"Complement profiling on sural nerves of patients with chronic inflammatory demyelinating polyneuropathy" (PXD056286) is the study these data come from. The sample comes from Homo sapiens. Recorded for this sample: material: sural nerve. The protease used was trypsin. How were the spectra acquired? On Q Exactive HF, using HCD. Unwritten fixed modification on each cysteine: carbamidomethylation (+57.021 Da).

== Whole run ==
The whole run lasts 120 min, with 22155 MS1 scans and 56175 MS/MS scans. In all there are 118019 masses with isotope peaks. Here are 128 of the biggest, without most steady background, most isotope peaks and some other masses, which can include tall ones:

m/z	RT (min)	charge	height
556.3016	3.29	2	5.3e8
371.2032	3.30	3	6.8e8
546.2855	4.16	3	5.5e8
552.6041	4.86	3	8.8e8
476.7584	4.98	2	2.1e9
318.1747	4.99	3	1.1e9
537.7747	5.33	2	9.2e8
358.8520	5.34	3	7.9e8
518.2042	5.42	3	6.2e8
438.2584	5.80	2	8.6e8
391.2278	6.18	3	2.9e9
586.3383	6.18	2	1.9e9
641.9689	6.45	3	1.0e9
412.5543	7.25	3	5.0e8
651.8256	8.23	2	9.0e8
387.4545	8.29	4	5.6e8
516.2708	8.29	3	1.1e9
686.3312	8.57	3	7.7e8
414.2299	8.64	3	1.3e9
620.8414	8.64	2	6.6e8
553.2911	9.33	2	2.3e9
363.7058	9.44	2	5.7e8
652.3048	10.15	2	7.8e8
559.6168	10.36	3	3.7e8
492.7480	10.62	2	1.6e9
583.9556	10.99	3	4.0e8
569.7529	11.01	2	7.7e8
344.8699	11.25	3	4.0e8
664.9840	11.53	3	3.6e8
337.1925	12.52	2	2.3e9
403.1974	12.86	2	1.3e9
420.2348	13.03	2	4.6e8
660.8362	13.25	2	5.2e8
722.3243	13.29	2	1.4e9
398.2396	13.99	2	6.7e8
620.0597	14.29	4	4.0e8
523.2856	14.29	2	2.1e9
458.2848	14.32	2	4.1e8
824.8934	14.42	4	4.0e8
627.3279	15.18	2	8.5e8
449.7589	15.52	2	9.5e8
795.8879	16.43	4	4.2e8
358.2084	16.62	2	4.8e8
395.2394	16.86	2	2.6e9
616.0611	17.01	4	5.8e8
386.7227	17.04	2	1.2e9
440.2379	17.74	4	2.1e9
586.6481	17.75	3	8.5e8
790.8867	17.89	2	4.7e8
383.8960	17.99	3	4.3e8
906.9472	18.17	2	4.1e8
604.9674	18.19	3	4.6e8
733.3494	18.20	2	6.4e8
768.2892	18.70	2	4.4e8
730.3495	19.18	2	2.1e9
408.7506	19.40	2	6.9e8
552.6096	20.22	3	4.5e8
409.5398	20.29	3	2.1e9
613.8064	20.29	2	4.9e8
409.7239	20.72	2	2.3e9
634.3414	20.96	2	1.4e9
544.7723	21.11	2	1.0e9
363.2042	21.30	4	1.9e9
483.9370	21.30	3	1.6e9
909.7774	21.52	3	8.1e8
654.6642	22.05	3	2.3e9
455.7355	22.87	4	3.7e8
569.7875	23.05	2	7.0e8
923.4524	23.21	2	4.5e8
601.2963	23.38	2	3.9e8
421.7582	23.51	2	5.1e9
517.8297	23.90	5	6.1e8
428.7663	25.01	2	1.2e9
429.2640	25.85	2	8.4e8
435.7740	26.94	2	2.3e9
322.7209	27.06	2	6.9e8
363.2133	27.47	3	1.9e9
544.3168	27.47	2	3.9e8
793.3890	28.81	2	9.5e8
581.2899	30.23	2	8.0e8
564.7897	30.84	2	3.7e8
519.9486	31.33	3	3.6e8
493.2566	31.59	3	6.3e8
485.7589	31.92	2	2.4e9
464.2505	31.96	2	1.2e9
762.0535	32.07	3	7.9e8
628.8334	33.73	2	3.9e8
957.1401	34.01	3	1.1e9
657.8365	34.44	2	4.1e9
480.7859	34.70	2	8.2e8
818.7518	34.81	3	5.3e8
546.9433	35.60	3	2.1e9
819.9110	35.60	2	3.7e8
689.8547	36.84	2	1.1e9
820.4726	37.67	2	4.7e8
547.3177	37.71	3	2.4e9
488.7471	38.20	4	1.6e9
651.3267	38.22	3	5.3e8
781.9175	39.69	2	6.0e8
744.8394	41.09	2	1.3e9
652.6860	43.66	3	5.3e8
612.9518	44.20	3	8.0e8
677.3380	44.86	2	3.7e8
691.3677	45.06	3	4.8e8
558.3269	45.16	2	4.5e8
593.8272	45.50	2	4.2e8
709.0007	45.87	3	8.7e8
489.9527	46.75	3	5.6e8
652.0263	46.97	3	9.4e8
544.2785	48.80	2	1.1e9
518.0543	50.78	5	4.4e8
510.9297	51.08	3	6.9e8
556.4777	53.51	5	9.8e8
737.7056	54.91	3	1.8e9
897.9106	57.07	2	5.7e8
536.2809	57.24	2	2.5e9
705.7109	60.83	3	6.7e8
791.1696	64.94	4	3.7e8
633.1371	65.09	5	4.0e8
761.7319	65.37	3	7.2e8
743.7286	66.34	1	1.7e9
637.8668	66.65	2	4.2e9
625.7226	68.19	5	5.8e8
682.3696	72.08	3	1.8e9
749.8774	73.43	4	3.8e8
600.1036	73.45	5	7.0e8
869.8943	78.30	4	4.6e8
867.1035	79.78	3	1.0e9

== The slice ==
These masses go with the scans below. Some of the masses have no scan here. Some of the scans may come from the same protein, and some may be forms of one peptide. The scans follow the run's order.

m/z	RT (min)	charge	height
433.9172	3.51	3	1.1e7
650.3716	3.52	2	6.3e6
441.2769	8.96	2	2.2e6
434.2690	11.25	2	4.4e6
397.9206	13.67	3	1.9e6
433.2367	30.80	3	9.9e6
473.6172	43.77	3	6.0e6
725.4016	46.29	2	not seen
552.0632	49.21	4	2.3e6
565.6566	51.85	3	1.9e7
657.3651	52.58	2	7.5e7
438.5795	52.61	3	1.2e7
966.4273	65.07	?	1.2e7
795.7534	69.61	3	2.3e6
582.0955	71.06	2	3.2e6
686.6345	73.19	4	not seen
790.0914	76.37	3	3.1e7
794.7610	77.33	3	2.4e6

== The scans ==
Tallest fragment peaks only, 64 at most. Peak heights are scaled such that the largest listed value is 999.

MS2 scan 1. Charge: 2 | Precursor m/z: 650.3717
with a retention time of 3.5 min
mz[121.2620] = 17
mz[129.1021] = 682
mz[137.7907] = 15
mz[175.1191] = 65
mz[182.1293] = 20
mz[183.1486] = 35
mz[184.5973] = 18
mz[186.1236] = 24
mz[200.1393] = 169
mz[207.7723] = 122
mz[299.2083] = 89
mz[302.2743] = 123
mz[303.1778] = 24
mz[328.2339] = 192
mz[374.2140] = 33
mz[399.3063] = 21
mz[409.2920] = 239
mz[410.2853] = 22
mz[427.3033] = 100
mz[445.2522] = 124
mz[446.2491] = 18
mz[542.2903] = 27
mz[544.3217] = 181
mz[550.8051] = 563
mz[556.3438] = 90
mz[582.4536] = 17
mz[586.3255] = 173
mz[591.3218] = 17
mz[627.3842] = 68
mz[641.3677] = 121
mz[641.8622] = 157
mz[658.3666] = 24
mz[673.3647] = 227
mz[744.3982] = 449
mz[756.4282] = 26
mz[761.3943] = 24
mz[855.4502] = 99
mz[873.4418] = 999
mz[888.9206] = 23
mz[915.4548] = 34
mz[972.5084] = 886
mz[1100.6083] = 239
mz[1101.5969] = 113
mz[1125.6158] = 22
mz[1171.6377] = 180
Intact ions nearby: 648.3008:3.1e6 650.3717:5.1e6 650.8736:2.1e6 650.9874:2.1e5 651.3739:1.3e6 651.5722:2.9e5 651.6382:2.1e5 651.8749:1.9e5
First choice: KAKVEAEVAAGAR
How sure: 99%
Could also be: none
Fragment annotation: 175.1191 (y1), 182.1293 (b2-H2O), 200.1393 (b2), 299.2083 (internal AKV), 303.1778 (y3), 328.2339 (b3), 374.2140 (y4), 399.3063 (a4), 409.2920 (b4-H2O), 427.3033 (b4), 445.2522 (y5), 542.2903 (y11-NH3++), 544.3217 (y6), 550.8051 (y11++), 556.3438 (b5), 586.3255 (y12++), 627.3842 (b6), 641.3677 (precursor-H2O++), 641.8622 (precursor-NH3++), 673.3647 (y7), 744.3982 (y8), 756.4282 (b7), 873.4418 (y9), 972.5084 (y10), 1100.6083 (y11), 1125.6158 (b12), 1171.6377 (y12)

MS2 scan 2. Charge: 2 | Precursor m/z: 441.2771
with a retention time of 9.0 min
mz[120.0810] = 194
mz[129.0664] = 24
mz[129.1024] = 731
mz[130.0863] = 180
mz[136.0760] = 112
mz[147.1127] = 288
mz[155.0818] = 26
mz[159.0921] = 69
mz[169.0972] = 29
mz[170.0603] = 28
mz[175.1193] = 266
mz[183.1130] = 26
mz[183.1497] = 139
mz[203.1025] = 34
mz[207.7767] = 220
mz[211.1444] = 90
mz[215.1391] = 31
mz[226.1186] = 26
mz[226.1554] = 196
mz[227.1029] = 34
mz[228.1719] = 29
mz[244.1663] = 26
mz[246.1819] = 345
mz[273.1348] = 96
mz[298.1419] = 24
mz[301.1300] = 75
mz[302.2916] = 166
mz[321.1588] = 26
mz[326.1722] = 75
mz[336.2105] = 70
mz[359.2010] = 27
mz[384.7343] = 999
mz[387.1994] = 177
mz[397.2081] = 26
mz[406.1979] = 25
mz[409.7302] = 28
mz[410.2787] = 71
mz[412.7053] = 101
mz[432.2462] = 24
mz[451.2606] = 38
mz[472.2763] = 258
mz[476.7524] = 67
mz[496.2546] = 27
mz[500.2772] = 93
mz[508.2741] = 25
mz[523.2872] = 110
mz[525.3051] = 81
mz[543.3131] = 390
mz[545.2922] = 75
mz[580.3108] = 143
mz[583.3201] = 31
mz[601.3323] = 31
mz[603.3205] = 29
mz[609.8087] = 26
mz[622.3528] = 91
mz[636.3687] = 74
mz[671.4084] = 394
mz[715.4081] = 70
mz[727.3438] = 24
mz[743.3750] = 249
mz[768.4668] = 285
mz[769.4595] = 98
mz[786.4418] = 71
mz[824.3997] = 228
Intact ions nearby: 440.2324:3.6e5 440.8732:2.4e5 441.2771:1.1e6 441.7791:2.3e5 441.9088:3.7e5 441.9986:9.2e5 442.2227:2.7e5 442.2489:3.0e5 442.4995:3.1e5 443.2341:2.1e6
First choice: LPKAPEVK
How sure: 99%
Could also be: none
Fragment annotation: 129.1024 (y1-H2O), 130.0863 (y1-NH3), 147.1127 (y1), 169.0972 (internal AP), 183.1497 (a2), 211.1444 (b2), 226.1554 (internal PK), 227.1029 (internal PE), 228.1719 (y2-H2O), 246.1819 (y2), 298.1419 (internal APE), 326.1722 (internal PEV), 336.2105 (y6++), 384.7343 (y7++), 397.2081 (internal APEV), 410.2787 (b4), 472.2763 (y4), 523.2872 (internal PKAPE), 525.3051 (y5-H2O), 543.3131 (y5), 622.3528 (internal PKAPEV), 636.3687 (b6), 671.4084 (y6), 768.4668 (y7)

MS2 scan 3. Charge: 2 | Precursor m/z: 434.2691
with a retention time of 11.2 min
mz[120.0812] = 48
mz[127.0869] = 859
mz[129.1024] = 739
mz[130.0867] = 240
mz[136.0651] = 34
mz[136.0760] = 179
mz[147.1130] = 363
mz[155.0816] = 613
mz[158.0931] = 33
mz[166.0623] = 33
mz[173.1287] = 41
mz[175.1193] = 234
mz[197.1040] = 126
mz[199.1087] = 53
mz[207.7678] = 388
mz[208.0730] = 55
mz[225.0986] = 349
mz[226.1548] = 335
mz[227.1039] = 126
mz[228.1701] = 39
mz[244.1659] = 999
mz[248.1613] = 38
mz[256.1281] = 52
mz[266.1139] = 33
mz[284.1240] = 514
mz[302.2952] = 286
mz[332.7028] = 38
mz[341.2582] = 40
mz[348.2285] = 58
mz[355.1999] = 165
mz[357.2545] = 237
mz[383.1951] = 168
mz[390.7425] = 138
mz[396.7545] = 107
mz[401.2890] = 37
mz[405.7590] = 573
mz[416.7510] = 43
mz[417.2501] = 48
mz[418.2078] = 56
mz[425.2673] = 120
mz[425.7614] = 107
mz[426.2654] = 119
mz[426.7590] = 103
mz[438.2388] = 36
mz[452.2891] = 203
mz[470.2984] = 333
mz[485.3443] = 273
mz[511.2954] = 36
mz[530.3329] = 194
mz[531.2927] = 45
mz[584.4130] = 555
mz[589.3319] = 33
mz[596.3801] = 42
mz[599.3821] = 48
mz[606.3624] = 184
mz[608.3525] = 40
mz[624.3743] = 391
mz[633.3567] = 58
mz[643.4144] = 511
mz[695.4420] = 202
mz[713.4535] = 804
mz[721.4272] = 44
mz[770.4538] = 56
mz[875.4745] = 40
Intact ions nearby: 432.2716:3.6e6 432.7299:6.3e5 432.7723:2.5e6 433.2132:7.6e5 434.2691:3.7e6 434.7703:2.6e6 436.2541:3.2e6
First choice: GPEVKLPK
How sure: 99%
Could also be: none
Fragment annotation: 127.0869 (a2), 129.1024 (y1-H2O), 130.0867 (y1-NH3), 147.1130 (y1), 155.0816 (b2), 199.1087 (internal PE-CO), 226.1548 (y2-H2O), 227.1039 (internal PE), 228.1701 (internal VK), 244.1659 (y2), 256.1281 (a3), 266.1139 (b3-H2O), 284.1240 (b3), 341.2582 (internal VKL), 348.2285 (y6-H2O++), 355.1999 (a4), 357.2545 (y3), 383.1951 (b4), 396.7545 (y7-H2O++), 405.7590 (y7++), 425.2673 (precursor-H2O++), 425.7614 (precursor-NH3++), 470.2984 (internal EVKL), 485.3443 (y4), 511.2954 (b5), 584.4130 (y5), 596.3801 (a6), 606.3624 (b6-H2O), 624.3743 (b6), 695.4420 (y6-H2O), 713.4535 (y6), 721.4272 (b7)

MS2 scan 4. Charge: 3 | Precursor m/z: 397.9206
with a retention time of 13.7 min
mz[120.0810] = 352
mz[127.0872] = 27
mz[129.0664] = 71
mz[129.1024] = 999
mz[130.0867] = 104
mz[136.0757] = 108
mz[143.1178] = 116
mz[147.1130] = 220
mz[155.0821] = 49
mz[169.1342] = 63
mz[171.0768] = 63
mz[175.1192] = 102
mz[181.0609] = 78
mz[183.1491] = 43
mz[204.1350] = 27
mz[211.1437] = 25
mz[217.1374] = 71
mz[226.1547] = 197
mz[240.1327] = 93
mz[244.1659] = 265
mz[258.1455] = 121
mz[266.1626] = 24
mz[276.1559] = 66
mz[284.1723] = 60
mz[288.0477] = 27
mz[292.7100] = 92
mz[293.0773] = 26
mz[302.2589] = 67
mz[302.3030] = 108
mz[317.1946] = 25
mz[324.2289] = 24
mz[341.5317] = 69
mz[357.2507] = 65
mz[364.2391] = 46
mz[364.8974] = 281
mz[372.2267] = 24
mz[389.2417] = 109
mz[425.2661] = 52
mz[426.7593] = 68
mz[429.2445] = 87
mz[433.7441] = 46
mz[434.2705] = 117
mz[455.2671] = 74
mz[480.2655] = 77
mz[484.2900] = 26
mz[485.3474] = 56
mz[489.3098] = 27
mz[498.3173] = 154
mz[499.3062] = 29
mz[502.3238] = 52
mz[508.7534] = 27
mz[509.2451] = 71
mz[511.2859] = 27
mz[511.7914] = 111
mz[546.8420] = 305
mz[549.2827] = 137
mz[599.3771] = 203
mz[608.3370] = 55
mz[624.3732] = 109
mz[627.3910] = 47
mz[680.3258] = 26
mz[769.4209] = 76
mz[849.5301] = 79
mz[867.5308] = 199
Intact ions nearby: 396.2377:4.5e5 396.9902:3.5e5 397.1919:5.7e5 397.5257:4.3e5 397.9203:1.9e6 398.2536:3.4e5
Relative to scan 3, this peptide measures about 324.22 Da heavier. Recurring here: that scan's y1, y2, y3 and y4. Shifted by that mass: scan 3's b3 to 608.3370 (b6 here).
First choice: VPKGPEVKLPK
How sure: 99%
Could also be: none
Fragment annotation: 129.1024 (y1-H2O), 130.0867 (y1-NH3), 147.1130 (y1), 169.1342 (a2), 226.1547 (y2-H2O), 244.1659 (y2), 292.7100 (y5++), 357.2507 (y3), 364.2391 (b4-H2O), 364.8974 (y10+++), 425.2661 (y8-H2O++), 434.2705 (y8++), 485.3474 (y4), 489.3098 (y9-H2O++), 498.3173 (y9++), 546.8420 (y10++), 608.3370 (b6), 849.5301 (y8-H2O), 867.5308 (y8)

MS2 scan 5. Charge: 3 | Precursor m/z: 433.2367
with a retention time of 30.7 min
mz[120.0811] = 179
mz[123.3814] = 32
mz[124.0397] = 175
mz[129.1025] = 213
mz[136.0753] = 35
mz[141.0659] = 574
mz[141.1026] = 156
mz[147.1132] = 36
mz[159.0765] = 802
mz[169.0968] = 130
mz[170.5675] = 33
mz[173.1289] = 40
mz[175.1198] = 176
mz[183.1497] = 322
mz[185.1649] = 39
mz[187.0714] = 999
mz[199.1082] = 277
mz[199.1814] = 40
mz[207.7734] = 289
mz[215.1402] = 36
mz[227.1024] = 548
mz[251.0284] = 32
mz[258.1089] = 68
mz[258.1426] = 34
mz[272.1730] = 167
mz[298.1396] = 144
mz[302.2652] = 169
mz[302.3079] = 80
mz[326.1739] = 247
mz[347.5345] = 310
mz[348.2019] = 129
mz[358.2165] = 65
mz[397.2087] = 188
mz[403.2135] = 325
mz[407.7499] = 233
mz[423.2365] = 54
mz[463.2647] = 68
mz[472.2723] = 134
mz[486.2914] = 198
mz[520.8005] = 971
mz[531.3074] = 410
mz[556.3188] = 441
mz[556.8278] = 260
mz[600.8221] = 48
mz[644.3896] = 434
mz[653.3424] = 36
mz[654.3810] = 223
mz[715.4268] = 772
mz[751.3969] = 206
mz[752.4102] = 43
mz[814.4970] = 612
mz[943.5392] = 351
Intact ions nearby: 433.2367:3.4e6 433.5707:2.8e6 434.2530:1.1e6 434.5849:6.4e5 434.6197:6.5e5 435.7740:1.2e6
First choice: GEAPEVALKMPR
How sure: 99%
Could also be: none
Fragment annotation: 141.1026 (internal AP-CO), 159.0765 (a2), 169.0968 (internal AP), 175.1198 (y1), 187.0714 (b2), 199.1082 (internal PE-CO), 227.1024 (internal PE), 258.1089 (b3), 272.1730 (y2), 298.1396 (internal EAP), 326.1739 (internal PEV), 347.5345 (y9+++), 358.2165 (y6++), 397.2087 (internal APEV), 403.2135 (y3), 407.7499 (y7++), 463.2647 (y8-H2O++), 472.2723 (y8++), 520.8005 (y9++), 531.3074 (y4), 556.3188 (y10++), 644.3896 (y5), 715.4268 (y6), 814.4970 (y7), 943.5392 (y8)

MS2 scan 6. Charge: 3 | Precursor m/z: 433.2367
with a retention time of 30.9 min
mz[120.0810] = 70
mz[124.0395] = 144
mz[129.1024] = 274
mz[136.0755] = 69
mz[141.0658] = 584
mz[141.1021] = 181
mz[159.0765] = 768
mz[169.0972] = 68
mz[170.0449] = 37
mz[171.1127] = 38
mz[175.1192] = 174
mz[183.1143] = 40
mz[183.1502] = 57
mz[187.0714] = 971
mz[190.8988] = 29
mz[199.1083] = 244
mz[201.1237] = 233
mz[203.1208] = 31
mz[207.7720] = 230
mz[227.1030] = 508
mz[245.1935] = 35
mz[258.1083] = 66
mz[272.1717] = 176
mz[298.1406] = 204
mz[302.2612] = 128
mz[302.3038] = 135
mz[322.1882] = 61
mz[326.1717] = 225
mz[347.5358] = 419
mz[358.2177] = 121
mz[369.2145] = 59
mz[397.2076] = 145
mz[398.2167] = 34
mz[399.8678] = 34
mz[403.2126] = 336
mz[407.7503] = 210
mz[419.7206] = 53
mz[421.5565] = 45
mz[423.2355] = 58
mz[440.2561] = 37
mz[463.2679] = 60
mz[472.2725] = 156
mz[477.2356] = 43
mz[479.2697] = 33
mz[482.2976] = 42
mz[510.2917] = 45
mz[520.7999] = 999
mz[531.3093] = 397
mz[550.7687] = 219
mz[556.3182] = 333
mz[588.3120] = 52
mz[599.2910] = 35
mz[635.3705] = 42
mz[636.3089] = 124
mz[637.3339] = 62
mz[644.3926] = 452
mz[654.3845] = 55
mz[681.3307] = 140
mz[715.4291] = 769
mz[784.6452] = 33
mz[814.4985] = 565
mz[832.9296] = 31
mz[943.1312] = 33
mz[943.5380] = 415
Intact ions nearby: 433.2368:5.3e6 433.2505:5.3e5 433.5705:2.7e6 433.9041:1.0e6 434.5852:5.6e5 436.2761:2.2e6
The same precursor as scan 5 and at about the same time. Shared peaks include scan 5's y6++, y7, y7++, y8, y8++, y9++, y9+++ and y10++.
First choice: GEAPEVALKMPR
How sure: 99%
Could also be: none
Fragment annotation: 141.1021 (internal AP-CO), 159.0765 (a2), 169.0972 (internal AP), 171.1127 (internal VA), 175.1192 (y1), 187.0714 (b2), 199.1083 (internal PE-CO), 227.1030 (internal PE), 258.1083 (b3), 272.1717 (y2), 298.1406 (internal EAP), 326.1717 (internal PEV), 347.5358 (y9+++), 358.2177 (y6++), 397.2076 (internal APEV), 403.2126 (y3), 407.7503 (y7++), 463.2679 (y8-H2O++), 472.2725 (y8++), 510.2917 (internal PEVAL), 520.7999 (y9++), 531.3093 (y4), 556.3182 (y10++), 644.3926 (y5), 715.4291 (y6), 814.4985 (y7), 943.5380 (y8)

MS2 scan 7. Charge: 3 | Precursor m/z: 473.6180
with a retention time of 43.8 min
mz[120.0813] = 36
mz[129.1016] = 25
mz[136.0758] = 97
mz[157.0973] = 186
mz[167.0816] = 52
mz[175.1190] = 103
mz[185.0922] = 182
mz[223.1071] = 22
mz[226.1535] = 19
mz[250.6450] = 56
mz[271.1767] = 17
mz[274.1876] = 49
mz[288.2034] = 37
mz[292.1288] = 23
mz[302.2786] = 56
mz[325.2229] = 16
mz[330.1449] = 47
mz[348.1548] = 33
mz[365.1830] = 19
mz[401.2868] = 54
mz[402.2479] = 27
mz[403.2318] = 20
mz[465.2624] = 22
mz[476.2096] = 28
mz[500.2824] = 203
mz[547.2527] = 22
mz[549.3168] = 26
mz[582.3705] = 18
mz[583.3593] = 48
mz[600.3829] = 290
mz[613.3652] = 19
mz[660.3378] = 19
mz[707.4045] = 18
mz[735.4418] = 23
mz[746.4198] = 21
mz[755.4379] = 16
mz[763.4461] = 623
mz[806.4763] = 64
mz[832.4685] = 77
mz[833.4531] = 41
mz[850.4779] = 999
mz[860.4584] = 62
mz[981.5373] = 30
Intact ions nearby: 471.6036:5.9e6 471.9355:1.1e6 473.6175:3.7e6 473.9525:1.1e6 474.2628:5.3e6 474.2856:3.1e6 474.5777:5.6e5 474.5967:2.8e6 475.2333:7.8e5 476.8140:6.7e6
First choice: LPKVPEAALPEVR
How sure: 99%
Could also be: none
Fragment annotation: 175.1190 (y1), 250.6450 (y4++), 274.1876 (y2), 403.2318 (y3), 500.2824 (y4), 613.3652 (y5), 735.4418 (b7), 755.4379 (y7), 806.4763 (b8), 981.5373 (y9)

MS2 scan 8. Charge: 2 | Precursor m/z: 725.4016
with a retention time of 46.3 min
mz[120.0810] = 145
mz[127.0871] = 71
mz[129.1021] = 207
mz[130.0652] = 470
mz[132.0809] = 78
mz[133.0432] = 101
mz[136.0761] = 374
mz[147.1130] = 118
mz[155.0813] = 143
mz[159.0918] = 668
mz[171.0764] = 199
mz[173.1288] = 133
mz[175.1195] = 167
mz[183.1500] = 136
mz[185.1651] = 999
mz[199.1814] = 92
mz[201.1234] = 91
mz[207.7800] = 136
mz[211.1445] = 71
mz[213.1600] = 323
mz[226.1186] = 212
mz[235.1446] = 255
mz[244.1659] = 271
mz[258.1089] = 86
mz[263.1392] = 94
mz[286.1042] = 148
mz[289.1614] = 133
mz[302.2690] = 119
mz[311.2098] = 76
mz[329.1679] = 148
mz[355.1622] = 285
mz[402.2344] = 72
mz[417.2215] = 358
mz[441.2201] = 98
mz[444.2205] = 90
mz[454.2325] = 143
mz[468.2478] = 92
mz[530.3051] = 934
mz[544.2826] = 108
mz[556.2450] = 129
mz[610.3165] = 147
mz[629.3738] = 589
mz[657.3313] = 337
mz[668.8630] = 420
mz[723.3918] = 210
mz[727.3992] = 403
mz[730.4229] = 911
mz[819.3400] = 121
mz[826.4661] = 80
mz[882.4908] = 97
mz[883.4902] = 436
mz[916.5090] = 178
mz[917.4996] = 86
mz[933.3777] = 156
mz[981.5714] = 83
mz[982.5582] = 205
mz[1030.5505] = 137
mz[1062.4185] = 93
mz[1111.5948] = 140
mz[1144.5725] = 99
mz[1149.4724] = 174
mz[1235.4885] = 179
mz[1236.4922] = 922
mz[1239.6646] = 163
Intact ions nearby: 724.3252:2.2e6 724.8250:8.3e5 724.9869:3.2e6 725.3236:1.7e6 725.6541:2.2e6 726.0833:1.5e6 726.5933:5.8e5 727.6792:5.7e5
First choice: LPGAEVGVPQ[Deamidated]VSAPK
How sure: 95%
Could also be: none
Fragment annotation: 129.1021 (y1-H2O), 147.1130 (y1), 183.1500 (a2), 211.1445 (b2), 244.1659 (y2), 402.2344 (y4), 468.2478 (b5), 668.8630 (y14++), 727.3992 (y7), 826.4661 (y8), 883.4902 (y9), 982.5582 (y10), 1030.5505 (b11-H2O), 1111.5948 (y11), 1239.6646 (y13)

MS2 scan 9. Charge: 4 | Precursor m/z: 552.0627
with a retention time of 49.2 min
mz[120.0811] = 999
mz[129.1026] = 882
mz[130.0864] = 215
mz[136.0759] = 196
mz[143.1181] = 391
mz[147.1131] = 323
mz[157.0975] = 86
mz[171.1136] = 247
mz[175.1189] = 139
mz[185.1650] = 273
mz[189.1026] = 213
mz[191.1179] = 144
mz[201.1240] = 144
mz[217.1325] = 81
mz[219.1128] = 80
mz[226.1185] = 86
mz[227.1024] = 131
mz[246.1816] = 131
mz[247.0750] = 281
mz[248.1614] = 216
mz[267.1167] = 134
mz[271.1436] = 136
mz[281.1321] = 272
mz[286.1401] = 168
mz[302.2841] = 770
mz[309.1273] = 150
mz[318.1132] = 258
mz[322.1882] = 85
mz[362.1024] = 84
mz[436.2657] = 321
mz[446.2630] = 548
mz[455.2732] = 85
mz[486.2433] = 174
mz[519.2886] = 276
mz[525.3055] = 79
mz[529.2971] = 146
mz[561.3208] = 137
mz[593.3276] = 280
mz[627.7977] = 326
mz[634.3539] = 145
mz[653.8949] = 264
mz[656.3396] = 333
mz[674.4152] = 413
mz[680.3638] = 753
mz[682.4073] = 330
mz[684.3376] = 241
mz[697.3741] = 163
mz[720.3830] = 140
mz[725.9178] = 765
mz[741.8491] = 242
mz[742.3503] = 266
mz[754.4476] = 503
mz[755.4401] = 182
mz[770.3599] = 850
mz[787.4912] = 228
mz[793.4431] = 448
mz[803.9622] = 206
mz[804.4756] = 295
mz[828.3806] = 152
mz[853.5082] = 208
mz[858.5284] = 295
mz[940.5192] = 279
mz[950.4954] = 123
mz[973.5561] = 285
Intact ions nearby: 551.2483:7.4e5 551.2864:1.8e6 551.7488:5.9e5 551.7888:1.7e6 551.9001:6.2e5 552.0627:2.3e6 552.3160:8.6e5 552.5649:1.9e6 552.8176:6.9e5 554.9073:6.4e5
First choice: MPSLGIGVSGPEVKVPKGPEVK
How sure: 99%
Could also be: none
Fragment annotation: 129.1026 (y1-H2O), 130.0864 (y1-NH3), 147.1131 (y1), 246.1816 (y2), 436.2657 (y12+++), 455.2732 (y13+++), 486.2433 (b5), 525.3055 (internal PSLGIG), 529.2971 (y5), 653.8949 (y12++), 656.3396 (b7), 682.4073 (y13++), 725.9178 (y14++), 754.4476 (y7), 803.9622 (y16++), 853.5082 (y8)

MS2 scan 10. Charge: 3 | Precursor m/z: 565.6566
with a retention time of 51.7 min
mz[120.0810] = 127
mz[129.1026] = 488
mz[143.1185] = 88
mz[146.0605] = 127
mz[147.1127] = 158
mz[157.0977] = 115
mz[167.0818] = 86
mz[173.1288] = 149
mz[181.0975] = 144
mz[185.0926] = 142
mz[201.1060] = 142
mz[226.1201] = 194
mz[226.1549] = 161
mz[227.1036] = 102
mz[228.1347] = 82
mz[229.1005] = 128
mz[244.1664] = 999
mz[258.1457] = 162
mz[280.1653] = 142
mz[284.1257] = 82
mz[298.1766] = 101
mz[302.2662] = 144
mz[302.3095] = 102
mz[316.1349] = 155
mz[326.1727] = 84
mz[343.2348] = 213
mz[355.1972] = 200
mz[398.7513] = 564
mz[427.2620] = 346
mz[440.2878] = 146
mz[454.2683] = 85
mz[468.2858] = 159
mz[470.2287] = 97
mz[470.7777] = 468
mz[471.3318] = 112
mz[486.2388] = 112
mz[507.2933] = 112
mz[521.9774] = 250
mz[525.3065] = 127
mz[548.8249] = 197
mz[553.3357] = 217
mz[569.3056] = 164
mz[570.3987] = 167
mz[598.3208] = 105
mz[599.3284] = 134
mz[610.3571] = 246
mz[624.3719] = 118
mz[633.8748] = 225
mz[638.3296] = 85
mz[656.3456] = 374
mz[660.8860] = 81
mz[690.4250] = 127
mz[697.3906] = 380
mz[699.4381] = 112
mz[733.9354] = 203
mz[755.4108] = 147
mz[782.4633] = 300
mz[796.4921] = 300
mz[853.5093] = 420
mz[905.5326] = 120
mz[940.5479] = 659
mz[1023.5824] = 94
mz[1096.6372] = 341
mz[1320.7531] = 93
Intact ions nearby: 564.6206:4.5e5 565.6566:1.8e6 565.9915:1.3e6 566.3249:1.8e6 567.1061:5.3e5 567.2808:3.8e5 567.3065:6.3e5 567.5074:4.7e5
Compared with scan 9, the neutral mass is about 510.27 Da lighter. Shared peaks include scan 9's b5, b7 and y1. Moved by the same mass, divided by the ion's charge: scan 9's y7 to 244.1664 (y2 here), y8 to 343.2348 (y3 here), y12++ to 398.7513 (y7++ here), y13++ to 427.2620 (y8++ here), y14++ to 470.7777 (y9++ here).
First choice: MPSLGIGVSGPEVKVPK
How sure: 99%
Could also be: none
Fragment annotation: 129.1026 (y1-H2O), 147.1127 (y1), 157.0977 (internal GV), 167.0818 (internal PS-H2O), 185.0926 (internal PS), 201.1060 (a2), 226.1549 (y2-H2O), 227.1036 (internal PE), 228.1347 (internal GIG), 229.1005 (b2), 244.1664 (y2), 258.1457 (internal SLG), 280.1653 (internal PSL-H2O), 284.1257 (internal GPE), 298.1766 (internal PSL), 316.1349 (b3), 326.1727 (internal PEV), 343.2348 (y3), 355.1972 (internal PSLG), 398.7513 (y7++), 427.2620 (y8++), 454.2683 (internal PEVK), 468.2858 (internal PSLGI), 470.7777 (y9++), 471.3318 (y4), 486.2388 (b5), 521.9774 (y16+++), 525.3065 (internal PSLGIG), 548.8249 (y11++), 553.3357 (internal PEVKV), 570.3987 (y5), 599.3284 (b6), 633.8748 (y13++), 638.3296 (b7-H2O), 656.3456 (b7), 690.4250 (y14++), 699.4381 (y6), 733.9354 (y15++), 755.4108 (b8), 782.4633 (y16++), 796.4921 (y7), 853.5093 (y8), 940.5479 (y9), 1096.6372 (y11)

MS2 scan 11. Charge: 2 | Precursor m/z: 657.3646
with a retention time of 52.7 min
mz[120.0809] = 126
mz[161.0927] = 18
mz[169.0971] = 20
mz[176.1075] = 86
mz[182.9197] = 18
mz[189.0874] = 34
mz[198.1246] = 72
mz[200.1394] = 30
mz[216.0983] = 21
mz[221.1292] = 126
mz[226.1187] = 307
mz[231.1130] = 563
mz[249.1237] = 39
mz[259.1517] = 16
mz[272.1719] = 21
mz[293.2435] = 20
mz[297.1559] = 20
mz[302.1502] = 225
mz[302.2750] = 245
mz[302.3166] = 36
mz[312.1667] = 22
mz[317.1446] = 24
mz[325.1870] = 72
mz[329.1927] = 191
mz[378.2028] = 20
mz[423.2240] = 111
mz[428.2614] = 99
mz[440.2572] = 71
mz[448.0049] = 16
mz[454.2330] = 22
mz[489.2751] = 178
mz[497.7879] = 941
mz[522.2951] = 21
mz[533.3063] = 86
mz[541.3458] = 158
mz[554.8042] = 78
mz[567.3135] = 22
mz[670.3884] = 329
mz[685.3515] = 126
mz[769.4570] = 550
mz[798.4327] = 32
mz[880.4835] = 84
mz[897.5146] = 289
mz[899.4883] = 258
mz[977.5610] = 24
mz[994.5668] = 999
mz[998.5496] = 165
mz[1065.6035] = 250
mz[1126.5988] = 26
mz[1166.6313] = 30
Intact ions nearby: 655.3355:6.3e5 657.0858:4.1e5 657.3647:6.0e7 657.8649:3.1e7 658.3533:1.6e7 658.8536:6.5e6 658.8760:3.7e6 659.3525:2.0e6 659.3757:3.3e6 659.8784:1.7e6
First choice: FTAPQVELVGPR
How sure: 99%
Could also be: none
Fragment annotation: 120.0809 (Imm-F), 169.0971 (internal AP), 198.1246 (internal PQ-CO), 221.1292 (a2), 226.1187 (internal PQ), 231.1130 (b2-H2O), 249.1237 (b2), 272.1719 (y2), 297.1559 (internal APQ), 302.1502 (b3-H2O), 312.1667 (y3-NH3), 325.1870 (internal PQV), 329.1927 (y3), 428.2614 (y4), 440.2572 (y8-H2O++), 454.2330 (internal PQVE), 489.2751 (y9-NH3++), 497.7879 (y9++), 533.3063 (y10++), 541.3458 (y5), 567.3135 (internal PQVEL), 670.3884 (y6), 769.4570 (y7), 880.4835 (y8-NH3), 897.5146 (y8), 994.5668 (y9), 1065.6035 (y10)
Likely interfering peptide: TSQVTLYVFEK (2+), giving 189.0874 (b2), 317.1446 (b3), 423.2240 (y3), 522.2951 (y4), 685.3515 (y5), 899.4883 (y7), 998.5496 (y8)

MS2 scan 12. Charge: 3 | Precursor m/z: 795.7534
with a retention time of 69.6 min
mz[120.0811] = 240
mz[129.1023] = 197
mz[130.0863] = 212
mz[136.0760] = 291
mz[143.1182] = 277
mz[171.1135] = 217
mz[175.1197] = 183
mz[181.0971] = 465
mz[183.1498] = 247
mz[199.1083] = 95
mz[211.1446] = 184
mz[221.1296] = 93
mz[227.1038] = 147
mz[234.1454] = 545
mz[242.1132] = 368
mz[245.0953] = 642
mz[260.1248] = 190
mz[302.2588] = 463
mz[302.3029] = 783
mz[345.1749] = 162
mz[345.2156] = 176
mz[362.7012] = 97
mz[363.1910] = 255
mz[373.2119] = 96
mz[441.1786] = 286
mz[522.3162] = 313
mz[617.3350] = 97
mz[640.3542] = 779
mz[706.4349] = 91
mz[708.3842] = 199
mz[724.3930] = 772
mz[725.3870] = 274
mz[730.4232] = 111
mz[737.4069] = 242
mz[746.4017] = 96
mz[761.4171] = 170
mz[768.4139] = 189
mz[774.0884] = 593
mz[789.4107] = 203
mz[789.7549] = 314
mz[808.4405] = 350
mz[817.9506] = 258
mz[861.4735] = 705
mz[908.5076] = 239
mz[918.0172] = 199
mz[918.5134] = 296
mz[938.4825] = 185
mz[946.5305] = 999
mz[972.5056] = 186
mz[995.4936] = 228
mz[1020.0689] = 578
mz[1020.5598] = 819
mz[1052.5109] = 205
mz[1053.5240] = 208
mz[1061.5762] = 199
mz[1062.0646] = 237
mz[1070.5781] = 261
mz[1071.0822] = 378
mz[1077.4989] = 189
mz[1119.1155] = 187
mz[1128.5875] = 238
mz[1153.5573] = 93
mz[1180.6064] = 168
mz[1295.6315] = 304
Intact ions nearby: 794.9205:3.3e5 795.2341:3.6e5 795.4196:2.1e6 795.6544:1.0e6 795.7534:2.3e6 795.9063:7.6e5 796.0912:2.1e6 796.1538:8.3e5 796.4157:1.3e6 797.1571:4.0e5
First choice: M[Oxidation]PTFGLSLLEPRPAAPEVVESK as its M+1 isotope
How sure: 65%
Could also be: MP[Oxidation]TFGLSLLEPRPAAPEVVESK as its M+1 isotope [35%]
The peaks do not settle the modification site.
Fragment annotation (top candidate): 120.0811 (Imm-F), 129.1023 (y1-H2O), 130.0863 (y1-NH3), 181.0971 (b2-CH4SO), 234.1454 (y2), 245.0953 (b2), 345.1749 (y3-H2O), 363.1910 (y3), 640.3542 (y12++), 761.4171 (y14++), 774.0884 (precursor-CH4SO+++), 789.4107 (precursor-H2O+++), 789.7549 (precursor-NH3+++), 817.9506 (y15++), 861.4735 (y16++), 918.0172 (y17++), 918.5134 (y17++ isotope), 946.5305 (y18++), 1020.0689 (y19++), 1061.5762 (y20-H2O++), 1062.0646 (y20-NH3++), 1070.5781 (y20++), 1071.0822 (y20++ isotope), 1119.1155 (y21++)

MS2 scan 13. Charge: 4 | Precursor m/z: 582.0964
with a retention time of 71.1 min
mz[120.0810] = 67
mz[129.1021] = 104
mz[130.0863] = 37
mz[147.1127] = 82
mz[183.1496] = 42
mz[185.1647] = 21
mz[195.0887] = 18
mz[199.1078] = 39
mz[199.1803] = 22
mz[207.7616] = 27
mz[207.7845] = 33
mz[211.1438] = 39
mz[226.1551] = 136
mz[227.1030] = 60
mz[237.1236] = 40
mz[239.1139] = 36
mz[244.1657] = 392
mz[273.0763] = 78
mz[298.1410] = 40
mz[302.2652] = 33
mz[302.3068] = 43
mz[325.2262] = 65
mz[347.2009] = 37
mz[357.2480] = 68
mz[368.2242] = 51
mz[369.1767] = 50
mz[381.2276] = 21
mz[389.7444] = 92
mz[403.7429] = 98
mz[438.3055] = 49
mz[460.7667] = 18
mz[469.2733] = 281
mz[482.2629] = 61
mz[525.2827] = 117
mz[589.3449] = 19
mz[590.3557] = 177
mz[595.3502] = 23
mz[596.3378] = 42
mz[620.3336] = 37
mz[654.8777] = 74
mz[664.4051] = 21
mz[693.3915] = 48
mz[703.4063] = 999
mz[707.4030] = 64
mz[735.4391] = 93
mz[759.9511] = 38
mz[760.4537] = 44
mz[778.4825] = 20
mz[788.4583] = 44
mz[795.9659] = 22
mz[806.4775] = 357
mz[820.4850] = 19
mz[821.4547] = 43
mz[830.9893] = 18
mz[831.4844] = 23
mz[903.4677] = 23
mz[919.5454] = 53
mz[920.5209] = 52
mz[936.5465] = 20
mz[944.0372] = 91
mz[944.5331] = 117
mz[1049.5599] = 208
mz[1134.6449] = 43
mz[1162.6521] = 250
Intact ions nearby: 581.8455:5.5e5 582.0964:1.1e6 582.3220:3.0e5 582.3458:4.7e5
First choice: LPKVPEAALPEVRLPEVELPK as its M+1 isotope
How sure: 99%
Could also be: none
Fragment annotation: 129.1021 (y1-H2O), 130.0863 (y1-NH3), 147.1127 (y1), 183.1496 (a2), 199.1078 (internal PE-CO), 211.1438 (b2), 226.1551 (y2-H2O), 227.1030 (internal PE), 244.1657 (y2), 298.1410 (internal PEA), 325.2262 (internal PKV), 357.2480 (y3), 368.2242 (b7++), 369.1767 (internal PEAA), 403.7429 (b8++), 438.3055 (b4), 469.2733 (y12+++), 482.2629 (internal PEAAL), 590.3557 (y10++), 654.8777 (y11++), 664.4051 (b6), 703.4063 (y12++), 735.4391 (b7), 759.9511 (y13++), 760.4537 (y13++ isotope), 778.4825 (a8), 788.4583 (b8-H2O), 806.4775 (b8), 830.9893 (y15++), 831.4844 (y15++ isotope), 944.0372 (y17++), 944.5331 (y17++ isotope)

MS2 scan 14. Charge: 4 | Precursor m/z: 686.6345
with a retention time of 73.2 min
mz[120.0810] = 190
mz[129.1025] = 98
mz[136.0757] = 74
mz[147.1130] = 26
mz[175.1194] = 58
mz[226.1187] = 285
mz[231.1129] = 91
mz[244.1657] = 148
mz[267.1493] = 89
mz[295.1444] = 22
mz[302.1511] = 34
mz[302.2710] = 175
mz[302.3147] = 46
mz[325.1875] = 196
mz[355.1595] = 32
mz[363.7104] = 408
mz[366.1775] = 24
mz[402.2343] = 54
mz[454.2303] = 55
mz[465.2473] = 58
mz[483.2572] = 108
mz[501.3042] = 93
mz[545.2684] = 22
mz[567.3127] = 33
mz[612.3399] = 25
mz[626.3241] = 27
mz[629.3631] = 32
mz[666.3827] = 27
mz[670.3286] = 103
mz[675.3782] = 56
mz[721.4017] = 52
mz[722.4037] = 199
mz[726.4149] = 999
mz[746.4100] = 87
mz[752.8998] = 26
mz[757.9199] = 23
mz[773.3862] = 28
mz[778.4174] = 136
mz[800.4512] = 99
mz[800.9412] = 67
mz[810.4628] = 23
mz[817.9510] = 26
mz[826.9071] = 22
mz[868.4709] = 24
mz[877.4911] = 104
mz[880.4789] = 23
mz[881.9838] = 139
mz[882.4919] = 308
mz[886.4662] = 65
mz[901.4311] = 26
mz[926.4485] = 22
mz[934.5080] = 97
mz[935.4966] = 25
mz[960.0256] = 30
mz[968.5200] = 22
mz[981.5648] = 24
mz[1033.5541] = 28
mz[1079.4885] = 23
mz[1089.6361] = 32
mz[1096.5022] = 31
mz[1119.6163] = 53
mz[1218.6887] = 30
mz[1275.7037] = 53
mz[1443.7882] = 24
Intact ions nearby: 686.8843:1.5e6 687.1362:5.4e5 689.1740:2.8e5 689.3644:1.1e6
Against scan 8, this peptide measures about 1293.72 Da heavier. Recurring here: that scan's y1, y2 and y4.
First choice: FTAPQVELVGPRLPGAEVGVPQVSAPK
How sure: 90%
Could also be: none
Fragment annotation: 120.0810 (Imm-F), 129.1025 (y1-H2O), 147.1130 (y1), 226.1187 (internal PQ), 231.1129 (b2-H2O), 244.1657 (y2), 302.1511 (b3-H2O), 325.1875 (internal PQV), 355.1595 (internal PGAE), 363.7104 (y7++), 402.2343 (y4), 454.2303 (internal PQVE), 483.2572 (internal PQVSA), 501.3042 (y5), 545.2684 (b5), 567.3127 (internal PQVEL), 612.3399 (y6-NH3), 626.3241 (b6-H2O), 629.3631 (y6), 666.3827 (internal PQVELV), 726.4149 (y7), 773.3862 (b7), 881.9838 (b17++), 886.4662 (b8), 960.0256 (b19++), 968.5200 (b9-NH3), 981.5648 (y10)

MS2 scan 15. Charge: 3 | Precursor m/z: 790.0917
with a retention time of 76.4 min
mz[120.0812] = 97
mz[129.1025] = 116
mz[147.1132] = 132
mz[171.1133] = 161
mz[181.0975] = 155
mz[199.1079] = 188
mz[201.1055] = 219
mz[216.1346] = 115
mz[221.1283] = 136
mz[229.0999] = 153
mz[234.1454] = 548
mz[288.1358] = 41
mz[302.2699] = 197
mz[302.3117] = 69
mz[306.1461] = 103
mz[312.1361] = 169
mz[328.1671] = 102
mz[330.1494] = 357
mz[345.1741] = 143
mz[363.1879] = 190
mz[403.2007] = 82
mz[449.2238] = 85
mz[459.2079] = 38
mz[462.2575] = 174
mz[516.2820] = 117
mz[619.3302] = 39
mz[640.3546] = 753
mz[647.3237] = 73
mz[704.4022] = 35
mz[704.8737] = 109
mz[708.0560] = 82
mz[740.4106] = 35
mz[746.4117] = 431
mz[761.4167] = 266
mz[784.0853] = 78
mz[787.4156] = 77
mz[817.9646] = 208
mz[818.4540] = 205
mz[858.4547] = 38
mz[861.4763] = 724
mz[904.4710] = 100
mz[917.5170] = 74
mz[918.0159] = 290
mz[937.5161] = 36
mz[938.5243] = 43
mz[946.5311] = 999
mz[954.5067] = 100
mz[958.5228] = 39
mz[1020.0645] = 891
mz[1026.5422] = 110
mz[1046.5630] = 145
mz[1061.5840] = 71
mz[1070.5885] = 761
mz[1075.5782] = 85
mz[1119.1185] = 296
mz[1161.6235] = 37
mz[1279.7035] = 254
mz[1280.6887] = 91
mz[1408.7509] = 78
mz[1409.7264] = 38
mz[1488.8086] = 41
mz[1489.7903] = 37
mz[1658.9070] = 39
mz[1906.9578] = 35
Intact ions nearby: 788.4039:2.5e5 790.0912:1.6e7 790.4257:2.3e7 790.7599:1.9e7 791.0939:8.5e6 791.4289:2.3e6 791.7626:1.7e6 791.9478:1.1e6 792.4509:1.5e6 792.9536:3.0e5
First choice: MPTFGLSLLEPRPAAPEVVESK
How sure: 99%
Could also be: none
Fragment annotation: 120.0812 (Imm-F), 129.1025 (y1-H2O), 147.1132 (y1), 171.1133 (internal GL), 181.0975 (internal PT-H2O), 199.1079 (internal PT), 201.1055 (a2), 216.1346 (y2-H2O), 229.0999 (b2), 234.1454 (y2), 288.1358 (internal TFG-H2O), 306.1461 (internal TFG), 312.1361 (b3-H2O), 330.1494 (b3), 345.1741 (y3-H2O), 363.1879 (y3), 403.2007 (internal PTFG), 459.2079 (b4-H2O), 462.2575 (y4), 516.2820 (internal PTFGL), 619.3302 (a6), 640.3546 (y12++), 647.3237 (b6), 704.8737 (y13++), 746.4117 (y21+++), 761.4167 (y14++), 784.0853 (precursor-H2O+++), 787.4156 (y7), 817.9646 (y15++), 858.4547 (y8), 861.4763 (y16++), 904.4710 (b17++), 918.0159 (y17++), 937.5161 (y18-H2O++), 946.5311 (y18++), 1020.0645 (y19++), 1026.5422 (y10), 1061.5840 (y20-H2O++), 1070.5885 (y20++), 1119.1185 (y21++), 1279.7035 (y12), 1408.7509 (y13)

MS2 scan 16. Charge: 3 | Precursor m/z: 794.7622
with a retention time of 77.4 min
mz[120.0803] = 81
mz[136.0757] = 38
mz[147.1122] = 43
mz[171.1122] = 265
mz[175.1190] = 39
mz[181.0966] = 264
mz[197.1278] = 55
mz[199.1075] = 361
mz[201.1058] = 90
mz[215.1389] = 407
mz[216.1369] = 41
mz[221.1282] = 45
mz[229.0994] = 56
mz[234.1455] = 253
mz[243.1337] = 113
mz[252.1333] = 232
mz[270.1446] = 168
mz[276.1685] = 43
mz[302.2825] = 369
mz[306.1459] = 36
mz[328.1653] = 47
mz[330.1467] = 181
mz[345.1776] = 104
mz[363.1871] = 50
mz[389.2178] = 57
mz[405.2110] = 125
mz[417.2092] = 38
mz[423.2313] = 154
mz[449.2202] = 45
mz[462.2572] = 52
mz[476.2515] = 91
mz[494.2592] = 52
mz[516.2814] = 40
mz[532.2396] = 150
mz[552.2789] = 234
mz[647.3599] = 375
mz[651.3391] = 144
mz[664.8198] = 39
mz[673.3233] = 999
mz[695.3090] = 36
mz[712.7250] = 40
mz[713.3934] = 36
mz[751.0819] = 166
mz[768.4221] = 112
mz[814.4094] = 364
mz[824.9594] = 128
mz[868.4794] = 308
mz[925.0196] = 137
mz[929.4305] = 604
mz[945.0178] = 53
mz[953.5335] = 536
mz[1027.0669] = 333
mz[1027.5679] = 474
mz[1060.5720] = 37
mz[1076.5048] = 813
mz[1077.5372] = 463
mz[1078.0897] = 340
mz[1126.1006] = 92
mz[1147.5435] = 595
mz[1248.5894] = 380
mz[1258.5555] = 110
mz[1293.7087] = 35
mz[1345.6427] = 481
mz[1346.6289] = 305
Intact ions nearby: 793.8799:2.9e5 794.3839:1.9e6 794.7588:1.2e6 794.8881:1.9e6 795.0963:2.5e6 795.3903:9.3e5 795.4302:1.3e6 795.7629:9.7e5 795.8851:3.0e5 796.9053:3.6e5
Compared with scan 15, the neutral mass is about 14.01 Da heavier. Shared peaks include scan 15's b2, b3, y1, y2, y3 and y4. Shifted by that mass, divided by the ion's charge: scan 15's y12 to 1293.7087, y12++ to 647.3599, y14++ to 768.4221, y15++ to 824.9594, y16++ to 868.4794.
First choice: MPTFGLSLLEPR[Methyl]PAAPEVVESK
How sure: 55%
Could also be: MPTFGLSLLEPRPAAPE[Methyl]VVESK [30%]; none of these [15%]
The peaks do not settle the modification site.
Fragment annotation (top candidate): 120.0803 (Imm-F), 147.1122 (y1), 201.1058 (a2), 216.1369 (y2-H2O), 229.0994 (b2), 234.1455 (y2), 306.1459 (internal TFG), 330.1467 (b3), 345.1776 (y3-H2O), 363.1871 (y3), 405.2110 (internal FGLS), 462.2572 (y4), 516.2814 (internal PTFGL), 647.3599 (y12++), 751.0819 (y21+++), 768.4221 (y14++), 824.9594 (y15++), 868.4794 (y16++), 925.0196 (y17++), 945.0178 (y18-NH3++), 953.5335 (y18++), 1027.0669 (y19++), 1027.5679 (y19++ isotope), 1293.7087 (y12)

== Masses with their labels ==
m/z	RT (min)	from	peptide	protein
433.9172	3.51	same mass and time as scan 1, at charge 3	KAKVEAEVAAGAR	PRX
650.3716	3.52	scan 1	KAKVEAEVAAGAR	PRX
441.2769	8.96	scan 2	LPKAPEVK	PRX
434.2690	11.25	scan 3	GPEVKLPK	PRX
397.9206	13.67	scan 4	VPKGPEVKLPK	PRX
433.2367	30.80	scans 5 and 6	GEAPEVALKMPR	PRX
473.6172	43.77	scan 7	LPKVPEAALPEVR	PRX
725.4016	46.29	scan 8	LPGAEVGVPQ[Deamidated]VSAPK	PRX
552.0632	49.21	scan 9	MPSLGIGVSGPEVKVPKGPEVK	PRX
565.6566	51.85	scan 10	MPSLGIGVSGPEVKVPK	PRX
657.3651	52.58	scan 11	FTAPQVELVGPR	PRX
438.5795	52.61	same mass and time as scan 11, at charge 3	FTAPQVELVGPR	PRX
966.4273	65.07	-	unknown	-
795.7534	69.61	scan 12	M[Oxidation]PTFGLSLLEPRPAAPEVVESK as its M+1 isotope (site uncertain)	PRX
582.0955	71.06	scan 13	LPKVPEAALPEVRLPEVELPK as its M+1 isotope	PRX
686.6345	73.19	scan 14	FTAPQVELVGPRLPGAEVGVPQVSAPK	PRX
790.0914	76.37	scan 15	MPTFGLSLLEPRPAAPEVVESK	PRX
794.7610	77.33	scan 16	MPTFGLSLLEPR[Methyl]PAAPEVVESK (site uncertain)	PRX

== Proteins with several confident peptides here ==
- Scans 1, 2, 3, 4, 5, 6, 7, 8, 9, 10, 11, 12, 13, 14, 15 and 16: 13 peptides of Periaxin (PRX, Q9BXM0). These scans cover residues 216-255, 348-359, 393-414 and 422-472 of its 1461 residues.